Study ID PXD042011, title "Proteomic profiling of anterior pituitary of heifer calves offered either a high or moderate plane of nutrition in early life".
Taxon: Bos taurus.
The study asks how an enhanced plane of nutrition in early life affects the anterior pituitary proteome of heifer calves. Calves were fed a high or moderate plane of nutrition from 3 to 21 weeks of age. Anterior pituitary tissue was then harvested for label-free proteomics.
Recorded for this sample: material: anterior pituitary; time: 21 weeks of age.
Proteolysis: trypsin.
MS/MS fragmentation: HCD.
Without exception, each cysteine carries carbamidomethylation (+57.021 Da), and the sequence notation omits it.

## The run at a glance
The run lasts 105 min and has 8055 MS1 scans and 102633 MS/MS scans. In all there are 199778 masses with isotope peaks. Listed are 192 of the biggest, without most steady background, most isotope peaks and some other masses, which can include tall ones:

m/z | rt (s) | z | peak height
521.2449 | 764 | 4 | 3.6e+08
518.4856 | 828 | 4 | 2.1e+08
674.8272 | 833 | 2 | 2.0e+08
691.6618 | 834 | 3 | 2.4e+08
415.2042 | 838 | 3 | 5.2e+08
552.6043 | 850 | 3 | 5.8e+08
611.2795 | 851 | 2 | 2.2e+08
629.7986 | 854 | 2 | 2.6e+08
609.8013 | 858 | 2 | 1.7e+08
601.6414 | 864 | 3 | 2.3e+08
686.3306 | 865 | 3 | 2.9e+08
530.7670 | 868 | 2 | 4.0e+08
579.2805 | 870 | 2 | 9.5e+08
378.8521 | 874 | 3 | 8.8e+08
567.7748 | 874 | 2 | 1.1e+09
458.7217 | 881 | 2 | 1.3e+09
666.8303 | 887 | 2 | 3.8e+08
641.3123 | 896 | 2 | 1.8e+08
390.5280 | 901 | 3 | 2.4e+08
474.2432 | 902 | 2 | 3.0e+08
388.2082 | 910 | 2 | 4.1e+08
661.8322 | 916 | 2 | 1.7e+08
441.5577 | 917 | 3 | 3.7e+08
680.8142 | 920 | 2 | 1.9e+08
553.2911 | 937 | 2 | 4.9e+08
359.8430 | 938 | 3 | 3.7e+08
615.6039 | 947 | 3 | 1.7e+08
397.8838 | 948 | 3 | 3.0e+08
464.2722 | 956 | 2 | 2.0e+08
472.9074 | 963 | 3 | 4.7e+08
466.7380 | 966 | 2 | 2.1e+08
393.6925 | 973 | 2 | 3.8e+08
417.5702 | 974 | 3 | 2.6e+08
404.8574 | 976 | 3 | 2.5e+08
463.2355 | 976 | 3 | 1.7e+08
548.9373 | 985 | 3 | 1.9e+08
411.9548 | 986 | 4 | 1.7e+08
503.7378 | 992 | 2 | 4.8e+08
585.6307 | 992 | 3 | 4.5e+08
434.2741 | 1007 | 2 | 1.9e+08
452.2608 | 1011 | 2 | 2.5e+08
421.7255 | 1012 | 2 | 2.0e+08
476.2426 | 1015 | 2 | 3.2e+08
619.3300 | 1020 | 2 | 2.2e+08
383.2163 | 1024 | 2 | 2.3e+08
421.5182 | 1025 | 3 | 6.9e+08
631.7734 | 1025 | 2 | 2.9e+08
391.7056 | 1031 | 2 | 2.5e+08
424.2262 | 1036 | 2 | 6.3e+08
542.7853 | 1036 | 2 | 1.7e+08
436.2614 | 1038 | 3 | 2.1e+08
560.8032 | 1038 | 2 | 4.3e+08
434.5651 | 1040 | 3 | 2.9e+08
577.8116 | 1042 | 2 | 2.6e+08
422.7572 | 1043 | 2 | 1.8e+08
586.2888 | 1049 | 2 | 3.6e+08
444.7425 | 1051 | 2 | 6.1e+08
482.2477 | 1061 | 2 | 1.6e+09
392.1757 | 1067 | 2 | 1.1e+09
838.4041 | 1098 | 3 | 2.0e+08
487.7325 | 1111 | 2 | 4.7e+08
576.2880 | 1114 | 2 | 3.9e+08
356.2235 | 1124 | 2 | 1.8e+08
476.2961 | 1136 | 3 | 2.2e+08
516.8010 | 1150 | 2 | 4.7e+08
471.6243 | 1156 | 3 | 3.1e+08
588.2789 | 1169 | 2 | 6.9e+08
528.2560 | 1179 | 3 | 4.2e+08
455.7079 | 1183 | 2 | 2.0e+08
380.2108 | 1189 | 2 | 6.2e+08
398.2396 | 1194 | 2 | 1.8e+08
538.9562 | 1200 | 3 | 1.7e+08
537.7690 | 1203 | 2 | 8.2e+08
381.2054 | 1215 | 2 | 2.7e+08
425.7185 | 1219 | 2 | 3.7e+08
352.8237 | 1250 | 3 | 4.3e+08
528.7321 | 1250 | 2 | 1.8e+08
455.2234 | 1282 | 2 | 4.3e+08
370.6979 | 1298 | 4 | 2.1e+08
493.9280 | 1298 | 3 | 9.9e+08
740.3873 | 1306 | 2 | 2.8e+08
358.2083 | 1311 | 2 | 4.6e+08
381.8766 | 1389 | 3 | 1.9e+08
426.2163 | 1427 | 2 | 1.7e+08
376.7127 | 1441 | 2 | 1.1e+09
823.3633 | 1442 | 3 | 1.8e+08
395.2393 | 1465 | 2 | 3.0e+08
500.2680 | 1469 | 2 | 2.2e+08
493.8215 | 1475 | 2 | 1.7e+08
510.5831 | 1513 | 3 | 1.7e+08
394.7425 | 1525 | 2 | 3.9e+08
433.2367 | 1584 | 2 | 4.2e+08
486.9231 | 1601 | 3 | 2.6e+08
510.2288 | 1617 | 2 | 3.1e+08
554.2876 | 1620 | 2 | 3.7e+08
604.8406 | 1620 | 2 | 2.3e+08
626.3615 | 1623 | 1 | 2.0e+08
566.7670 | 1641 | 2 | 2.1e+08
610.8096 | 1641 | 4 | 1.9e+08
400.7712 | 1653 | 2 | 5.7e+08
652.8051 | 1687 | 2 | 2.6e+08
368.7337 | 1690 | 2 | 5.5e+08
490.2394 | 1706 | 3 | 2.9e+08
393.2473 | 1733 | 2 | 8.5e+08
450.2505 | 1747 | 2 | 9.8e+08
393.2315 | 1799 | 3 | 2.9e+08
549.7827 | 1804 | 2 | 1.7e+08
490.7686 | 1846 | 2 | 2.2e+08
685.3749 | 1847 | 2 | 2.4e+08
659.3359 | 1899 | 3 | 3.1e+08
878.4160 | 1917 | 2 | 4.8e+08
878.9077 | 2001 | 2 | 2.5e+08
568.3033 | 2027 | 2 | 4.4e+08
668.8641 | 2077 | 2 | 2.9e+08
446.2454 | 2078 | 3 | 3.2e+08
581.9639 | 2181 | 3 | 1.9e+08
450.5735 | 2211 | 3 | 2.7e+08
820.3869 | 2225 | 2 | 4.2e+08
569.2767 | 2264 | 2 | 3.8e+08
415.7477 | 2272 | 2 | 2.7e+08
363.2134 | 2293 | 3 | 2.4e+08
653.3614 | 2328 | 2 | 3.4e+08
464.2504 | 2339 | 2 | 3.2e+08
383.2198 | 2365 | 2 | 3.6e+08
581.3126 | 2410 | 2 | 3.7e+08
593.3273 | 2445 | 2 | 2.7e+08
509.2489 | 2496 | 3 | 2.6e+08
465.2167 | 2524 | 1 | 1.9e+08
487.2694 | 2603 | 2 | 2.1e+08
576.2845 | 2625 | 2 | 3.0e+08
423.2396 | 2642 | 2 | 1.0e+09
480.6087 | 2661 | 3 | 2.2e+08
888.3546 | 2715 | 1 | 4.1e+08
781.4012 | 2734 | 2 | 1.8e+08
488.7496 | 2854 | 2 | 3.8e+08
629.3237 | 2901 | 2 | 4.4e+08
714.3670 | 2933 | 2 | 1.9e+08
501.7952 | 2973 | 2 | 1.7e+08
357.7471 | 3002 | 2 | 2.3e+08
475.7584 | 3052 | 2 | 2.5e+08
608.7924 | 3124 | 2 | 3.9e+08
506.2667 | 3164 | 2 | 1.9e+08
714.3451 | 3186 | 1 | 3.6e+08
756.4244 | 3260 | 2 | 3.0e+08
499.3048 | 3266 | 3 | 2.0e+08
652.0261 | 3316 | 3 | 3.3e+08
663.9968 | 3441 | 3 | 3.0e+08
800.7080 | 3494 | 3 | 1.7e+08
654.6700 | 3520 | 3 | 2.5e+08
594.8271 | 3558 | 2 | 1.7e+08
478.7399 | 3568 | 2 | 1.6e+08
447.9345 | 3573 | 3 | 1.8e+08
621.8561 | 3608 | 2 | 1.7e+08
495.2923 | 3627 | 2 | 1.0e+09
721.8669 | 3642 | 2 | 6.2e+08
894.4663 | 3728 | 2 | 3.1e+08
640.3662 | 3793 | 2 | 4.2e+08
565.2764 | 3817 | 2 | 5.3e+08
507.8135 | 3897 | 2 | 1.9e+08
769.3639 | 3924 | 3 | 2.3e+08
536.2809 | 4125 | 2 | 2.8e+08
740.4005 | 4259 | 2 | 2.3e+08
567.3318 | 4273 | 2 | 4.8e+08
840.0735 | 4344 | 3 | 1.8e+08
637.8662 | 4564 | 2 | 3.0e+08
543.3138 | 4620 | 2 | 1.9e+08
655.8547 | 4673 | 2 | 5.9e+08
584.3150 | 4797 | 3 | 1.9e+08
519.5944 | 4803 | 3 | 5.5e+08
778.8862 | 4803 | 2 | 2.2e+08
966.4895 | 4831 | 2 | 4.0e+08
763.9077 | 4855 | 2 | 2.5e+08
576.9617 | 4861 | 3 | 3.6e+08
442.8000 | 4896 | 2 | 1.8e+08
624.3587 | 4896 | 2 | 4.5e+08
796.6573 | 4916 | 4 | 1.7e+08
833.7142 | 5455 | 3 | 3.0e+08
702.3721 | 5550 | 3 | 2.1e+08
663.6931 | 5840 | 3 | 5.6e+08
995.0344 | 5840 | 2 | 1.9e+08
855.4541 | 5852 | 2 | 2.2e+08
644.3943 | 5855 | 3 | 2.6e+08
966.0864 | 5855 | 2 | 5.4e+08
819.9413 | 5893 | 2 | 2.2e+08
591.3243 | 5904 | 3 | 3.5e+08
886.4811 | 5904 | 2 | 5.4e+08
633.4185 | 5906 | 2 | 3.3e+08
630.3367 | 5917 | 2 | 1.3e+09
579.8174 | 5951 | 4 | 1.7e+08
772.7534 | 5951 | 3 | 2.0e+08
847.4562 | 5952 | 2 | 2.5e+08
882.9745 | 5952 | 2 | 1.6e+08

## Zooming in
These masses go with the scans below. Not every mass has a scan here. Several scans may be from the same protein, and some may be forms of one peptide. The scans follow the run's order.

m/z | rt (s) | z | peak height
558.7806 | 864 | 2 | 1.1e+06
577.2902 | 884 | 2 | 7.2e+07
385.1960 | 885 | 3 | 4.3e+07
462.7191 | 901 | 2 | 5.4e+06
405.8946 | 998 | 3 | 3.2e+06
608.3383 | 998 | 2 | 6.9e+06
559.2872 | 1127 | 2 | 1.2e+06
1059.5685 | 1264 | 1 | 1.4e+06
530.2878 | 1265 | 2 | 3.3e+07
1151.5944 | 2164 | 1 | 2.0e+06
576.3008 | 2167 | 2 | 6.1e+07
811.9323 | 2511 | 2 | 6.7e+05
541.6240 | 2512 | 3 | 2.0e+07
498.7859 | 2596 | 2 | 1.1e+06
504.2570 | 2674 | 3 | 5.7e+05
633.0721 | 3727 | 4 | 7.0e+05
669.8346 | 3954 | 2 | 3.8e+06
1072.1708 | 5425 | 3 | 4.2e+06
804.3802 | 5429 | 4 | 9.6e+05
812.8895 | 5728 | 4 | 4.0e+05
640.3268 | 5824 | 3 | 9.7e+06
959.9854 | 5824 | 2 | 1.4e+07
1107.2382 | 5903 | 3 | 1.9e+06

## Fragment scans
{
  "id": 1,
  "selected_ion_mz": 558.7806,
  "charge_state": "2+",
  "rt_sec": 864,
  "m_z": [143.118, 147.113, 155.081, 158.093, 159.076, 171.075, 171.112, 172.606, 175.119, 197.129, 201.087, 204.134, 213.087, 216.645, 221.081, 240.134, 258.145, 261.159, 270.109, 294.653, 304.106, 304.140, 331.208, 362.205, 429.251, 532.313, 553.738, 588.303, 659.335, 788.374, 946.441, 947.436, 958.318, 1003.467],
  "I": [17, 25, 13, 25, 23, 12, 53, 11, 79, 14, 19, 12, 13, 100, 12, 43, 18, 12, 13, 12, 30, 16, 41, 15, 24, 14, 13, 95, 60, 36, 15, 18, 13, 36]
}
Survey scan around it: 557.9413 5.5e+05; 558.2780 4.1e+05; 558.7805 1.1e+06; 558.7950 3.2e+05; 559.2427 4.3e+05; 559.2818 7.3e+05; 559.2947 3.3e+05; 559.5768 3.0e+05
Peptide matches: {"LGSAEAPETNK": "99%"}
Protein: Nucleolar protein 1 (NOP2, F1N3G2)
Annotated peaks:
mz,ion
588.303,y5
659.335,y6
171.112,b2
240.134,b3-H2O
1003.467,y10
788.374,y7
147.113,y1
159.076,internal-SA
201.087,internal-AE
947.436,y9 iso1
258.145,b3
143.118,a2
362.205,y3
946.441,y9
261.159,y2
294.653,y5++

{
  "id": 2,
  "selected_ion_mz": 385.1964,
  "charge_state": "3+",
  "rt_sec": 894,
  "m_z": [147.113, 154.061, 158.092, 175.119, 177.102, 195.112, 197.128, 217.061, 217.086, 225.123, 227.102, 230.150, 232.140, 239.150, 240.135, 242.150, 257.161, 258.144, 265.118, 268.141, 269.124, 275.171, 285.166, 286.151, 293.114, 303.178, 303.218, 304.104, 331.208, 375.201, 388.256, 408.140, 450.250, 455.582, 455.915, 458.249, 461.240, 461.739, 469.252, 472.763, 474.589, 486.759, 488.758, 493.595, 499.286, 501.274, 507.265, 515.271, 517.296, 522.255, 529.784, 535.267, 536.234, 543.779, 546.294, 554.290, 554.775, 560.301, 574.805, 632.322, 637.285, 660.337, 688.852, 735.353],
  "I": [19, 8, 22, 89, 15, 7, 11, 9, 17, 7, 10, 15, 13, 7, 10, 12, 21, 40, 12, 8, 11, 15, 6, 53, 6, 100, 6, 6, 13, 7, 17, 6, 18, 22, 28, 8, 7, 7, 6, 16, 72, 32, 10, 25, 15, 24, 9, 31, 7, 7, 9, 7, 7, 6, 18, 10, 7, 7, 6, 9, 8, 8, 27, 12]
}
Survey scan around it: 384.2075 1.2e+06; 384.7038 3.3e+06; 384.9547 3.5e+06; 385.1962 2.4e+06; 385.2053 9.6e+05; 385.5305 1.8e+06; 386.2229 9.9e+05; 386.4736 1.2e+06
Peptide matches: {"TKYEDEIQK": "90%"}
Protein: Keratin, type II cytoskeletal 8 (KRT8, P05786) (or a close relative)
Annotated peaks:
mz,ion
258.144,y2-NH3
257.161,y2-H2O
147.113,y1
388.256,y3
499.286,y4-H2O
275.171,y2
230.150,b2
632.322,y5
637.285,b5
517.296,y4
375.201,b3-H2O
522.255,b4

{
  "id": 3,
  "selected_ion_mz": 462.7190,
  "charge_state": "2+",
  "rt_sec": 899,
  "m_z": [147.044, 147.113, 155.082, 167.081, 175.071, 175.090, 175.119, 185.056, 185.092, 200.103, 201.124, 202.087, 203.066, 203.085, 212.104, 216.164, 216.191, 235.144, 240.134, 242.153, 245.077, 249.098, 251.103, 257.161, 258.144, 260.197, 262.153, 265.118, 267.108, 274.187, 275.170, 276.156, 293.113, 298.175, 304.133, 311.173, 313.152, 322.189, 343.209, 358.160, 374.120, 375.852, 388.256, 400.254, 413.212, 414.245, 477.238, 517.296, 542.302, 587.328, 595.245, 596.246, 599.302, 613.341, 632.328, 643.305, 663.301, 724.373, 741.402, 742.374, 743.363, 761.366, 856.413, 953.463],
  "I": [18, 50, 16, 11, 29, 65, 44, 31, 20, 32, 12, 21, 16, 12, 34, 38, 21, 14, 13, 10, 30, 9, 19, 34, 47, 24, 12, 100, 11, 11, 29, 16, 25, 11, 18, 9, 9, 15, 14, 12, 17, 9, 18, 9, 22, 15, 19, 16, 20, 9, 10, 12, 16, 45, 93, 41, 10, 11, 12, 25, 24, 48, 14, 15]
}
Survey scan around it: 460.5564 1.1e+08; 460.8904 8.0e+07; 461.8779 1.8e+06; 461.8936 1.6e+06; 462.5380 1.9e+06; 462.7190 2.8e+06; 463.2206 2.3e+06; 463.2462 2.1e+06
Compared with scan 2, the neutral mass is about 229.14 Da lighter. The peaks in common include that scan's y1, y2, y3, y4 and y5. Moved by the same mass: that scan's b4 to 293.113 (b2 here).
Peptide matches: {"YEDEIQK": "99%"}
Protein: Keratin, type II cytoskeletal 8 (KRT8, P05786) (or a close relative)
Annotated peaks:
mz,ion
265.118,a2
632.328,y5
147.113,y1
761.366,y6
258.144,y2-NH3
257.161,y2-H2O
275.170,y2
293.113,b2
743.363,y6-H2O
388.256,y3
374.120,internal-EDE
517.296,y4
358.160,internal-DEI
Probable second peptide in the scan: AMDDPNVTEHEK/3 at m/z 462.54, with b2 203.085, y2 276.156, y3 413.212, y5 643.305, y6 742.374, y7 856.413, y8 953.463

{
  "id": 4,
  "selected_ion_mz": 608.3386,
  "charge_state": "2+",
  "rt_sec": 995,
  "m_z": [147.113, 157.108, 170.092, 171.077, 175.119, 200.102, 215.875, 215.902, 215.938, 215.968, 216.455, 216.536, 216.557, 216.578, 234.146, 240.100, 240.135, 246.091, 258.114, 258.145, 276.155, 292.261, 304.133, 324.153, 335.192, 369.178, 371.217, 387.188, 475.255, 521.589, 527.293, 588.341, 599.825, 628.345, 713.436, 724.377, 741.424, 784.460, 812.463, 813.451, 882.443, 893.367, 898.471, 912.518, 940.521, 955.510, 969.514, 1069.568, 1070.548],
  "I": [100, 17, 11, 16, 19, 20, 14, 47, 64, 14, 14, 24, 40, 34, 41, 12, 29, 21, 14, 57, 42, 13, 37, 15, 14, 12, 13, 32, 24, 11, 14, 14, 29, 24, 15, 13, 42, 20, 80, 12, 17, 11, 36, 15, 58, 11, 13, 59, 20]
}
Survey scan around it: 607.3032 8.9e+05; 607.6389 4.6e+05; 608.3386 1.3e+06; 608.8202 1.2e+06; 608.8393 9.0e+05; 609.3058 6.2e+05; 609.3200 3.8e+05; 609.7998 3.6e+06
Peptide matches: {"RQLETLAQEK": "99%"}
Protein: Keratin, type II cytoskeletal 8 (KRT8, P05786) (or a close relative)
Annotated peaks:
mz,ion
147.113,y1
812.463,b7
1069.568,b9
940.521,b8
258.145,y2-H2O
276.155,y2
741.424,b6
387.188,y3-NH3
599.825,p-NH3++
475.255,y4
628.345,b5
200.102,internal-AQ
713.436,a6
527.293,b4
588.341,y5
371.217,b6++

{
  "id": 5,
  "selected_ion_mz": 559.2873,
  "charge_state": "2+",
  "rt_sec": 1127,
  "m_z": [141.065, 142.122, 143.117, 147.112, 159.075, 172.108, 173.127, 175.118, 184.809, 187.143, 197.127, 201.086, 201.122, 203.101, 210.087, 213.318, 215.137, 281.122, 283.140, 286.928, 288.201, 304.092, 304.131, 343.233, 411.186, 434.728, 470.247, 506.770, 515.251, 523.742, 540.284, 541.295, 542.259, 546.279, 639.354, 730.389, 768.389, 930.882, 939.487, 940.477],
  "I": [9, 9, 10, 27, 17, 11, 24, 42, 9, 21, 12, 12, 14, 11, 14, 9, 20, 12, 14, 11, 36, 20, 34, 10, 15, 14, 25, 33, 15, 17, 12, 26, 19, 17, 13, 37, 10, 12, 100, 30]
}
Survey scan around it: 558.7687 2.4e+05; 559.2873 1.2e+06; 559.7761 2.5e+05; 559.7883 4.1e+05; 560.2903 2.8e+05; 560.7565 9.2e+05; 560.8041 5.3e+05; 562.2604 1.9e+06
Peptide matches: no confident match

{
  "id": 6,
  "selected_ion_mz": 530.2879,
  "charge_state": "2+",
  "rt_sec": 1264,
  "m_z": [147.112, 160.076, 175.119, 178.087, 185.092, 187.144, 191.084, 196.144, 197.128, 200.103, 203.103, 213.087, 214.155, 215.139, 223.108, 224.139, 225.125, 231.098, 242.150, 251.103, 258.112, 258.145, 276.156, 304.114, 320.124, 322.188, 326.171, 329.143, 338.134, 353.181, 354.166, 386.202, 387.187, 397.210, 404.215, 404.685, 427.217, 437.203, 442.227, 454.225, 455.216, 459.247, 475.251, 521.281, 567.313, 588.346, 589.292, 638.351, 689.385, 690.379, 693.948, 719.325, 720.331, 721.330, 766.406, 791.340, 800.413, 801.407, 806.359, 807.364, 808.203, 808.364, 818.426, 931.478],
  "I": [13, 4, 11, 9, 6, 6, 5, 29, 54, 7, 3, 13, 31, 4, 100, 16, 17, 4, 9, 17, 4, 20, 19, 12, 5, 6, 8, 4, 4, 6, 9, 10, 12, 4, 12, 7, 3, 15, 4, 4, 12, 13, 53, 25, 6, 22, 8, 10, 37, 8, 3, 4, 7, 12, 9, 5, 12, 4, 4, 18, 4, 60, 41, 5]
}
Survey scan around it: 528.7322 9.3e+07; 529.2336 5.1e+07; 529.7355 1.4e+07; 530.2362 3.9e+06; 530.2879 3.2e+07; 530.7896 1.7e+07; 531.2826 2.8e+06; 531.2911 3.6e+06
Relative to scan 4, this peptide measures about 156.10 Da lighter. Shared peaks include that scan's y1, y2 and y4.
Peptide matches: {"QLETLAQEK": "99%"}
Protein: Keratin, type II cytoskeletal 8 (KRT8, P05786) (or a close relative)
Annotated peaks:
mz,ion
197.128,internal-TL-H2O
475.251,y4
818.426,y7
689.385,y6
214.155,a2
521.281,p-H2O++
258.145,y2-H2O
276.156,y2
225.125,b2-NH3
224.139,b2-H2O
213.087,internal-ET-H2O
147.112,y1
800.413,y7-H2O
387.187,y3-NH3
404.215,y3
455.216,b4-NH3
638.351,b6-H2O
386.202,y3-H2O
354.166,b3-NH3
766.406,b7-H2O
242.150,b2
200.103,internal-AQ
567.313,b5-H2O
187.144,internal-TL-CO
353.181,b3-H2O
231.098,internal-ET
454.225,b4-H2O
442.227,internal-LAQE
215.139,internal-TL
329.143,internal-AQE
801.407,y7-NH3
203.103,internal-ET-CO

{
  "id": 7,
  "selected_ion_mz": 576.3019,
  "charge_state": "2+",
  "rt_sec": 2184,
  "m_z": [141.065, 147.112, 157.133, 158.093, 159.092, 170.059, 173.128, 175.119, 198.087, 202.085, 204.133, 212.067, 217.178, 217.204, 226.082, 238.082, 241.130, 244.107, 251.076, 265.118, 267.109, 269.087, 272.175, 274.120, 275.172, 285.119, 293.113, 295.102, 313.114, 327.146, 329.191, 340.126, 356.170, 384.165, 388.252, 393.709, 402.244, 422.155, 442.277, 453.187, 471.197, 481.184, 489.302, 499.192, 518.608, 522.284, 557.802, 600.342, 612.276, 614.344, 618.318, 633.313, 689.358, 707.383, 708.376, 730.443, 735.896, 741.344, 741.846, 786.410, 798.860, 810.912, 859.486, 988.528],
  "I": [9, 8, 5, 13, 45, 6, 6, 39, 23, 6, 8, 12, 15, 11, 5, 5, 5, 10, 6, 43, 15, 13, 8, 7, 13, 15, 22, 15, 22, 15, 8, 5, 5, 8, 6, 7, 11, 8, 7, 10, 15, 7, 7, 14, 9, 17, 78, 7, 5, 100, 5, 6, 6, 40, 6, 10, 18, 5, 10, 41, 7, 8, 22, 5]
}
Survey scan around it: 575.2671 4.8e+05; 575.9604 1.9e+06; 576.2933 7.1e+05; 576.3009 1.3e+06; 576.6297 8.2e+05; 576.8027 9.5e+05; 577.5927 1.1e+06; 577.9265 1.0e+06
Peptide matches: {"YEELQTLAGK": "99%"}
Protein: Keratin, type II cytoskeletal 8 (KRT8, P05786) (or a close relative)
Annotated peaks:
mz,ion
265.118,a2
293.113,b2
859.486,y8
275.172,y3
730.443,y7
147.112,y1
204.133,y2
422.155,b3
489.302,y5
388.252,y4
988.528,y9

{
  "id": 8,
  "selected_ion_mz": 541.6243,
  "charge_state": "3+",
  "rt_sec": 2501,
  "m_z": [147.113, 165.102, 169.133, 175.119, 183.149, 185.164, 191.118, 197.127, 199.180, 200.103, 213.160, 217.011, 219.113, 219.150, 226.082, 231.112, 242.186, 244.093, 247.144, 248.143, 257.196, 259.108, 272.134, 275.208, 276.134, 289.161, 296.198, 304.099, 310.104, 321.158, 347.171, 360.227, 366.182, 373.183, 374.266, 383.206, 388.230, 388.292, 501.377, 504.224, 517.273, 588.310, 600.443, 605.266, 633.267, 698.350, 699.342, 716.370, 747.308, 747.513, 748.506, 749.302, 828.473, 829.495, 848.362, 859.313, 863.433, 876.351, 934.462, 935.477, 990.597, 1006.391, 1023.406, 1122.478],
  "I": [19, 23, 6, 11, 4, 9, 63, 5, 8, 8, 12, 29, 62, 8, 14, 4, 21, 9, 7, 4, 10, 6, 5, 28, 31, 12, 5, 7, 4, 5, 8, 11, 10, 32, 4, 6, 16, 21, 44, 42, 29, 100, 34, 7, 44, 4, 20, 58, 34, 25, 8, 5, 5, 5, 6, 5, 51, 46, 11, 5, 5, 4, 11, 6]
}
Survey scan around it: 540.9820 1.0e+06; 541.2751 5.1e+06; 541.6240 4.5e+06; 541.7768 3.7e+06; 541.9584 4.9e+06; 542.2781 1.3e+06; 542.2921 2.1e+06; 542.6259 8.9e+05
Peptide matches: {"RTDMENEFVIIKK": "99%"}
Protein: Keratin, type II cytoskeletal 8 (KRT8, P05786) (or a close relative)
Annotated peaks:
mz,ion
876.351,b7
633.267,b5
501.377,y4
504.224,b4
747.308,b6
600.443,y5
373.183,b3
275.208,y2
747.513,y6
388.292,y3
147.113,y1
360.227,internal-FVI
257.196,y2-H2O
848.362,a7
990.597,y8
1006.391,b8-NH3
Probable second peptide in the scan: FAFQAEVNR/2 at m/z 541.27, with y1 175.119, b2 219.113, y2 289.161, b3 366.182, y3 388.230, y4 517.273, y5 588.310, y6 716.370, y7 863.433

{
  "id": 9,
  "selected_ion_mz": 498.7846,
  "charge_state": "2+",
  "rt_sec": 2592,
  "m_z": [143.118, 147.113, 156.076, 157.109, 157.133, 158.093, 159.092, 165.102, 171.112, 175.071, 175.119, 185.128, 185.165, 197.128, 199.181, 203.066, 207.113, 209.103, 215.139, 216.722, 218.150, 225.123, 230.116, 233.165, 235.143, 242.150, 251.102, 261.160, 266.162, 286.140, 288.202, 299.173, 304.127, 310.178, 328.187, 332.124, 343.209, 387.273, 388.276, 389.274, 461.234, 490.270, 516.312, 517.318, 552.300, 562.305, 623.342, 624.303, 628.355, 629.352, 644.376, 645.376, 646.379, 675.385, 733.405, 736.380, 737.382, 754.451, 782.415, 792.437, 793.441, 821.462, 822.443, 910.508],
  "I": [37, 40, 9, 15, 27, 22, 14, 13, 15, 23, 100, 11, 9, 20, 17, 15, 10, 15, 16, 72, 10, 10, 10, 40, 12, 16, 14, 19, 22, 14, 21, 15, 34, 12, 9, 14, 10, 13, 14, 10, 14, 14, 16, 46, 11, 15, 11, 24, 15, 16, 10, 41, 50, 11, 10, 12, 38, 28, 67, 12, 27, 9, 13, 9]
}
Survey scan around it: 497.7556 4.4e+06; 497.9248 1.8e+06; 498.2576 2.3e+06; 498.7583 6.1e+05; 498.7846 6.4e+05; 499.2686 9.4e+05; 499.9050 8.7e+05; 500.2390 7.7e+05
Peptide matches: {"RYIEIFR": "70%", "RYIELFR": "15%"}
Protein: Heterogeneous nuclear ribonucleoprotein H3 (HNRNPH3, A0A3Q1N8Z4)
Annotated peaks (top candidate):
mz,ion
175.119,y1
158.093,y1-NH3
157.109,y1-H2O
562.305,b4
490.270,p-NH3++
822.443,b6
675.385,b5

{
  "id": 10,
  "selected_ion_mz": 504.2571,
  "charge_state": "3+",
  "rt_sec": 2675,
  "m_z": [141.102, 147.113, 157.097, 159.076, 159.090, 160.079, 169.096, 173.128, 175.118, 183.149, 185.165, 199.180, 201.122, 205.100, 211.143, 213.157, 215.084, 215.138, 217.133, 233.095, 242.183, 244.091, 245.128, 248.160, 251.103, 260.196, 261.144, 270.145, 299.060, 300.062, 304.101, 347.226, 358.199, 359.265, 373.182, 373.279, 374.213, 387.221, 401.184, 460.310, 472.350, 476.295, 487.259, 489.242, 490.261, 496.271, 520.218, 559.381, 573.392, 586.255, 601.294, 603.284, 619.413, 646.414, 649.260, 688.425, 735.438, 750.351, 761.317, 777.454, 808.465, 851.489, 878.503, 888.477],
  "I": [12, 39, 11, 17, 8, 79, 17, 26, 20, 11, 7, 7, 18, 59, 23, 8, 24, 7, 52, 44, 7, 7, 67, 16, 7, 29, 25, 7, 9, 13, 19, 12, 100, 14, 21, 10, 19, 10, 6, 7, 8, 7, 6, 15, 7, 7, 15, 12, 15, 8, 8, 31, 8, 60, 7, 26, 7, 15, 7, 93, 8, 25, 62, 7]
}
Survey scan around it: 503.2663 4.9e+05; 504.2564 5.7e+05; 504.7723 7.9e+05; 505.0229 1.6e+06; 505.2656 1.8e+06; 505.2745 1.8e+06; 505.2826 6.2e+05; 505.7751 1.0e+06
Peptide matches: {"RTDM(ox)ENEFVIIK": "90%"}
Protein: Keratin, type II cytoskeletal 8 (KRT8, P05786) (or a close relative)
Annotated peaks:
mz,ion
147.113,y1
260.196,y2
373.182,b3
520.218,b4
373.279,y3
619.413,y5
472.350,y4
496.271,y8++
242.183,y2-H2O
649.260,b5
Probable second peptide in the scan: KVTHAVVTVPAYFNDAQR/4 at m/z 504.77, with y1 175.118, y3 374.213, y4 489.242, y5 603.284, y6 750.351

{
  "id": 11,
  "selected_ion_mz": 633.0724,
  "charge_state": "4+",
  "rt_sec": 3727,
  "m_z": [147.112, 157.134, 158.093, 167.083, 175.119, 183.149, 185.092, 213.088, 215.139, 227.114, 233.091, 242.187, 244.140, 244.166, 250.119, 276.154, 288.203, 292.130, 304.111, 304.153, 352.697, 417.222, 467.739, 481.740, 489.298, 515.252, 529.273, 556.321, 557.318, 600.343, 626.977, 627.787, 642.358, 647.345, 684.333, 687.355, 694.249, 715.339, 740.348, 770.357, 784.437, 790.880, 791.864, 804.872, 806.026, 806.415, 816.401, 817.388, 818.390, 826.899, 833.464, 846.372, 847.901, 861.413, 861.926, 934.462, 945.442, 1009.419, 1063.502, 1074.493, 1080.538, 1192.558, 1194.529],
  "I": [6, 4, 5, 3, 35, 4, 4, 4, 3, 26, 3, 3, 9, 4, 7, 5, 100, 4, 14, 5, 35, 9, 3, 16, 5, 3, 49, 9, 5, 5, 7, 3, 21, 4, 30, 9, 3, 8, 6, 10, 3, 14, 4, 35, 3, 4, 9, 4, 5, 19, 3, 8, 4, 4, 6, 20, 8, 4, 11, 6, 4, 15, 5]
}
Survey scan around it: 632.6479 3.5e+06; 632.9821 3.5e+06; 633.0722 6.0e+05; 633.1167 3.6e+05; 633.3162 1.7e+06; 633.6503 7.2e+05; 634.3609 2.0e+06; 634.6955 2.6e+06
Peptide matches: {"SRAEAEAMYQIKYEELQTLAGK": "90%"}
Protein: Keratin, type II cytoskeletal 8 (KRT8, P05786) (or a close relative)
Annotated peaks:
mz,ion
227.114,b2-NH3
826.899,b14-H2O++
244.140,b2
846.372,b8
715.339,b7
147.112,y1
158.093,b3++
489.298,y5
600.343,y6-NH3
515.252,b5
Probable second peptide in the scan: SRLGDLYEEEMRELR/3 at m/z 632.65, with y1 175.119, y2 288.203, b5 529.273, b6 642.358, b8 934.462, b9 1063.502

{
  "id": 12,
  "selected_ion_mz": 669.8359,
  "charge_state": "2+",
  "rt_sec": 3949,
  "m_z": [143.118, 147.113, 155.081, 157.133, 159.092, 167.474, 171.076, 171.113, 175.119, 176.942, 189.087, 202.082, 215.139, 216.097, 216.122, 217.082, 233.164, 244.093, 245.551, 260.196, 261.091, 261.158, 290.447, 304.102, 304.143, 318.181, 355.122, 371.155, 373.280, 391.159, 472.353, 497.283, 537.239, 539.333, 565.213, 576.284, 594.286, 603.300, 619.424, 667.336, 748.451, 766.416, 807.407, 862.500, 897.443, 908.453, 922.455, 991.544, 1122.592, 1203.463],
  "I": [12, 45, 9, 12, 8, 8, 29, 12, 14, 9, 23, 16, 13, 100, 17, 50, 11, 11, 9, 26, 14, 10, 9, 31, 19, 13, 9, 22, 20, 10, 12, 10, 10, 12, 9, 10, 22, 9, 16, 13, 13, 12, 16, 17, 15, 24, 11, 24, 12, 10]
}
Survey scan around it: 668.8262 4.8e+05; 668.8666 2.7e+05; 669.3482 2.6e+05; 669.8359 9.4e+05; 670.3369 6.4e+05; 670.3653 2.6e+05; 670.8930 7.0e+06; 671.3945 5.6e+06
Relative to scan 10, this peptide measures about 172.09 Da lighter. The peaks in common include that scan's y1, y2, y3, y4 and y5.
Peptide matches: {"TDMENEFVIIK": "99%"}
Protein: Keratin, type II cytoskeletal 8 (KRT8, P05786) (or a close relative)
Annotated peaks:
mz,ion
217.082,b2
147.113,y1
260.196,y2
991.544,y8
189.087,a2
373.280,y3
862.500,y7
619.424,y5
748.451,y6
472.353,y4
1122.592,y9
391.159,internal-NEF

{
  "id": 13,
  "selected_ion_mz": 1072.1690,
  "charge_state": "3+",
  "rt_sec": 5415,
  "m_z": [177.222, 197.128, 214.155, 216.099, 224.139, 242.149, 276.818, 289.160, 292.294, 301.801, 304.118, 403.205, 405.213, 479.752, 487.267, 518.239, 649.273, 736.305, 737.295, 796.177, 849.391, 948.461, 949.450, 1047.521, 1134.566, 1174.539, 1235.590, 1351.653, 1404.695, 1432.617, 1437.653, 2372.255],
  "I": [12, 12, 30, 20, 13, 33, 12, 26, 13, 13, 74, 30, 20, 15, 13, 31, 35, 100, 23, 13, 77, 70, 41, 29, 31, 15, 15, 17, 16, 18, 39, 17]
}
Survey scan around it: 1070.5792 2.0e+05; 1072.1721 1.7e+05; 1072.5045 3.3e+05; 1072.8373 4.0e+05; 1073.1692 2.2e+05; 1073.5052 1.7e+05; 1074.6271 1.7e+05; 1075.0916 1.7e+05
Peptide matches: {"QLYEEEIREMQSQISDTSVVLSMDNNR": "99%"}
Protein: a variant or close relative of Keratin, type II cytoskeletal 8 (KRT8, P05786)
Annotated peaks:
mz,ion
736.305,y6
849.391,y7
948.461,y8
1437.653,y13
649.273,y5
242.149,b2
1134.566,y10
518.239,y4
403.205,y3
214.155,a2
1047.521,y9
289.160,y2
216.099,internal-QS
405.213,b3
1432.617,b11-NH3
1174.539,b20-H2O++
1235.590,y11
224.139,b2-H2O

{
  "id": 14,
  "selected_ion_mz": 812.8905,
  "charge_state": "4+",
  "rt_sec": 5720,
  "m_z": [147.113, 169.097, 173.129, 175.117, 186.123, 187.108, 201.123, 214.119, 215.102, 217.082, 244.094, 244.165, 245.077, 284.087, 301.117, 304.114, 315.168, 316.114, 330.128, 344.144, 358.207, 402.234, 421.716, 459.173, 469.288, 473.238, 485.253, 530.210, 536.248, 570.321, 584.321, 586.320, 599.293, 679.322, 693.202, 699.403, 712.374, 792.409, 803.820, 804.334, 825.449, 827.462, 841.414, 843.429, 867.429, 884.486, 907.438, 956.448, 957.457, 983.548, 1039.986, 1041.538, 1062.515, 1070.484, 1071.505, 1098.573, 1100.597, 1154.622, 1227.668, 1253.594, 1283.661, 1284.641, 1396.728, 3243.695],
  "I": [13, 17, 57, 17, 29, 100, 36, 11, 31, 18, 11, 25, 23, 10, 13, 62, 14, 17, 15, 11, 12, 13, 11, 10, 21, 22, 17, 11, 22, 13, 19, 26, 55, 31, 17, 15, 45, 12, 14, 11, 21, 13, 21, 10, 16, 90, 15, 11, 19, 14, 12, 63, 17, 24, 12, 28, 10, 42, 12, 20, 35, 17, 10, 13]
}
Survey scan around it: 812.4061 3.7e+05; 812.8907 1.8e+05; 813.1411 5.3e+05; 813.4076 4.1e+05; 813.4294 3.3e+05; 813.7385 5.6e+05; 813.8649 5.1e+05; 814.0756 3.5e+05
Peptide matches: {"DVDEAYMNKVELESRLEGLTDEINFYR": "90%"}
Protein: Keratin, type II cytoskeletal 8 (KRT8, P05786) (or a close relative)
Annotated peaks:
mz,ion
187.108,a2
599.293,y4
712.374,y5
215.102,b2
841.414,y6
316.114,internal-DEA
175.117,y1
485.253,y3
330.128,b3
1039.986,b18++
344.144,internal-VDE
956.448,y7
530.210,b5
459.173,b4
Probable second peptide in the scan: RQALDQLSEIGQDVGQLLDNPK/3 at m/z 813.09, with y1 147.113, y2 244.165, y3 358.207, b4 469.288, y4 473.238, y5 586.320, y6 699.403, y7 827.462, y8 884.486, y9 983.548, b9 1041.538, y10 1098.573, b10 1154.622, y12 1283.661

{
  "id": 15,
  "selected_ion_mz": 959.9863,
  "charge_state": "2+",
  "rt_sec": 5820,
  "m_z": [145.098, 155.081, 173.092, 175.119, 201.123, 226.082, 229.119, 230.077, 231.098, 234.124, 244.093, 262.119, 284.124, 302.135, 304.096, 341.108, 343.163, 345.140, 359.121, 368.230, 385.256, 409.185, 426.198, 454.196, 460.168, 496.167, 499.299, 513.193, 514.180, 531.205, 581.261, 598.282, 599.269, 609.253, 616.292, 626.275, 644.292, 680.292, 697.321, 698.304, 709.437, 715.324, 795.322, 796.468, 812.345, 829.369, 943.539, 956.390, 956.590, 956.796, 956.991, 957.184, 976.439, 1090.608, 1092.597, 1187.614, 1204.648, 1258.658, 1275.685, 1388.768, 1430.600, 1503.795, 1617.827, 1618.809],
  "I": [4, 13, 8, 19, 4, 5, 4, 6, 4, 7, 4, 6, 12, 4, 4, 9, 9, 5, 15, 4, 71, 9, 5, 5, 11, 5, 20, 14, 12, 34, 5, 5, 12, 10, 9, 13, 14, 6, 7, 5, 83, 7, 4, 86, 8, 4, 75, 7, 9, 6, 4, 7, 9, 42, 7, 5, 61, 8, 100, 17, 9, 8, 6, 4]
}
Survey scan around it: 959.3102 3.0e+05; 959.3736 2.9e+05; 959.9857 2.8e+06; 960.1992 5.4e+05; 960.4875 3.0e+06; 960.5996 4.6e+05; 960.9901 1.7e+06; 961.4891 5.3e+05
Peptide matches: {"ATENDIANFFSPLNPIR": "99%"}
Protein: Heterogeneous nuclear ribonucleoprotein H3 (HNRNPH3, A0A3Q1N8Z4)
Annotated peaks:
mz,ion
1275.685,y11
796.468,y7
709.437,y6
943.539,y8
385.256,y3
1204.648,y10
1090.608,y9
531.205,b5
499.299,y4
175.119,y1
1388.768,y12
359.121,internal-END
513.193,b5-H2O
644.292,b6
155.081,b2-H2O
626.275,b6-H2O
514.180,b5-NH3
284.124,b3-H2O
460.168,internal-TEND
343.163,internal-NDI
341.108,internal-END-H2O
616.292,a6
409.185,internal-NFF
976.439,b9
1258.658,y11-NH3
173.092,b2
812.345,b8-NH3
1503.795,y13
697.321,b7-H2O
715.324,b7
234.124,internal-NF-CO
230.077,internal-ND
262.119,internal-NF
1617.827,y14
345.140,internal-TEN
1187.614,y10-NH3
698.304,b7-NH3
226.082,internal-EN-H2O
201.123,internal-DI-CO
229.119,internal-DI
244.093,internal-EN
829.369,b8
302.135,b3
368.230,y3-NH3
145.098,a2
231.098,internal-TE

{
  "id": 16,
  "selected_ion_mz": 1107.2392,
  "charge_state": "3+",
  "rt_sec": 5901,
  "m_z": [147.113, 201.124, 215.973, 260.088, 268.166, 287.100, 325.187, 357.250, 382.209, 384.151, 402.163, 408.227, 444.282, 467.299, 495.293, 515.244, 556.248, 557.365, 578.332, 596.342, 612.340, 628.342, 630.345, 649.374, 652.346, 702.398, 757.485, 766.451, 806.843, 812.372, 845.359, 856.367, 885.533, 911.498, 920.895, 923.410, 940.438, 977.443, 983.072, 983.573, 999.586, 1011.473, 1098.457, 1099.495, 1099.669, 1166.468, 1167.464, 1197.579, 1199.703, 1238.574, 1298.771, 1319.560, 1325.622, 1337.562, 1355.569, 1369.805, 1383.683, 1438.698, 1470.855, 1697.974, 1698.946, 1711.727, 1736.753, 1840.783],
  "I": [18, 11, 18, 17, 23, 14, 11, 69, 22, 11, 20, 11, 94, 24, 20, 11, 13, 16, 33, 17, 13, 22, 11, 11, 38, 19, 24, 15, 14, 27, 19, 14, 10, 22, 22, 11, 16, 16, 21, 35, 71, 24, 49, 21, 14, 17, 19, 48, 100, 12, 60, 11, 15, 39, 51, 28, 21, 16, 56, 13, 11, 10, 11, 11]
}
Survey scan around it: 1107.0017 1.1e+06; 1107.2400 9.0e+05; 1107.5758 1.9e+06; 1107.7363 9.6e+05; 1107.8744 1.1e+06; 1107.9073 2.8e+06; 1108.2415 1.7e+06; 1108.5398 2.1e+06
Peptide matches: {"GGLGTGMSMAGSYGGAPGLGGITAVTVNQSLLSPLK": "90%"}
Protein: Keratin, type II cytoskeletal 8 (KRT8, P05786) (or a close relative)
Annotated peaks:
mz,ion
1199.703,y11
444.282,y4
999.586,y9
357.250,y3
1298.771,y12
1470.855,y14
1355.569,b16
1337.562,b16-H2O
983.573,y20++ iso1
1369.805,y13
757.485,y7
268.166,internal-PGL
382.209,internal-PGLGG
983.072,y20++
495.293,internal-PGLGGI
845.359,b10-H2O
147.113,y1
557.365,y5
556.248,b7-H2O
1697.974,y17
201.124,internal-VT
325.187,internal-PGLG
1736.753,b21
885.533,y8

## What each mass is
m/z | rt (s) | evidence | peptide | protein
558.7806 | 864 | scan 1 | LGSAEAPETNK | NOP2
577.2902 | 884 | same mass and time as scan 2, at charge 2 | TKYEDEIQK | KRT8 (or a close relative)
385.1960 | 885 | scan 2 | TKYEDEIQK | KRT8 (or a close relative)
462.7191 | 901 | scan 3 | YEDEIQK | KRT8 (or a close relative)
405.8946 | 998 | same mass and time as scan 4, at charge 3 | RQLETLAQEK | KRT8 (or a close relative)
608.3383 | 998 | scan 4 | RQLETLAQEK | KRT8 (or a close relative)
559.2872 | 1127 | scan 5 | unlabelled | -
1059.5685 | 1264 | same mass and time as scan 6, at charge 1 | QLETLAQEK | KRT8 (or a close relative)
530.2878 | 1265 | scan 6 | QLETLAQEK | KRT8 (or a close relative)
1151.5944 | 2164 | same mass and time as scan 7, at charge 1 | YEELQTLAGK | KRT8 (or a close relative)
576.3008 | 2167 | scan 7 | YEELQTLAGK | KRT8 (or a close relative)
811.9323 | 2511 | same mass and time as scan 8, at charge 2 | RTDMENEFVIIKK | KRT8 (or a close relative)
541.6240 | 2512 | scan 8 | RTDMENEFVIIKK | KRT8 (or a close relative)
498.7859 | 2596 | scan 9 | RYIEIFR (I or L uncertain) | HNRNPH3
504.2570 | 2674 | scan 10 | RTDM(ox)ENEFVIIK | KRT8 (or a close relative)
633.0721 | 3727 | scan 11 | SRAEAEAMYQIKYEELQTLAGK | KRT8 (or a close relative)
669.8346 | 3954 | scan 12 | TDMENEFVIIK | KRT8 (or a close relative)
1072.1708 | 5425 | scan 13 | QLYEEEIREMQSQISDTSVVLSMDNNR | a variant or close relative of KRT8
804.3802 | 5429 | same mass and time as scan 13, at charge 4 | QLYEEEIREMQSQISDTSVVLSMDNNR | a variant or close relative of KRT8
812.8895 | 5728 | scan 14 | DVDEAYMNKVELESRLEGLTDEINFYR | KRT8 (or a close relative)
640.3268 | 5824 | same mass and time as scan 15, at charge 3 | ATENDIANFFSPLNPIR | HNRNPH3
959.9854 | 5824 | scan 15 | ATENDIANFFSPLNPIR | HNRNPH3
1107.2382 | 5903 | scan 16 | GGLGTGMSMAGSYGGAPGLGGITAVTVNQSLLSPLK | KRT8 (or a close relative)

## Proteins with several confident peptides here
- Scans 2, 3, 4, 6, 7, 8, 10, 11, 12, 13, 14 and 16: 12 peptides of Keratin, type II cytoskeletal 8 (KRT8, P05786) or of its close relatives.
- Scans 9 and 15: 2 peptides of Heterogeneous nuclear ribonucleoprotein H3 (HNRNPH3, A0A3Q1N8Z4). These scans cover residues 93-99 and 215-231 of its 355 residues.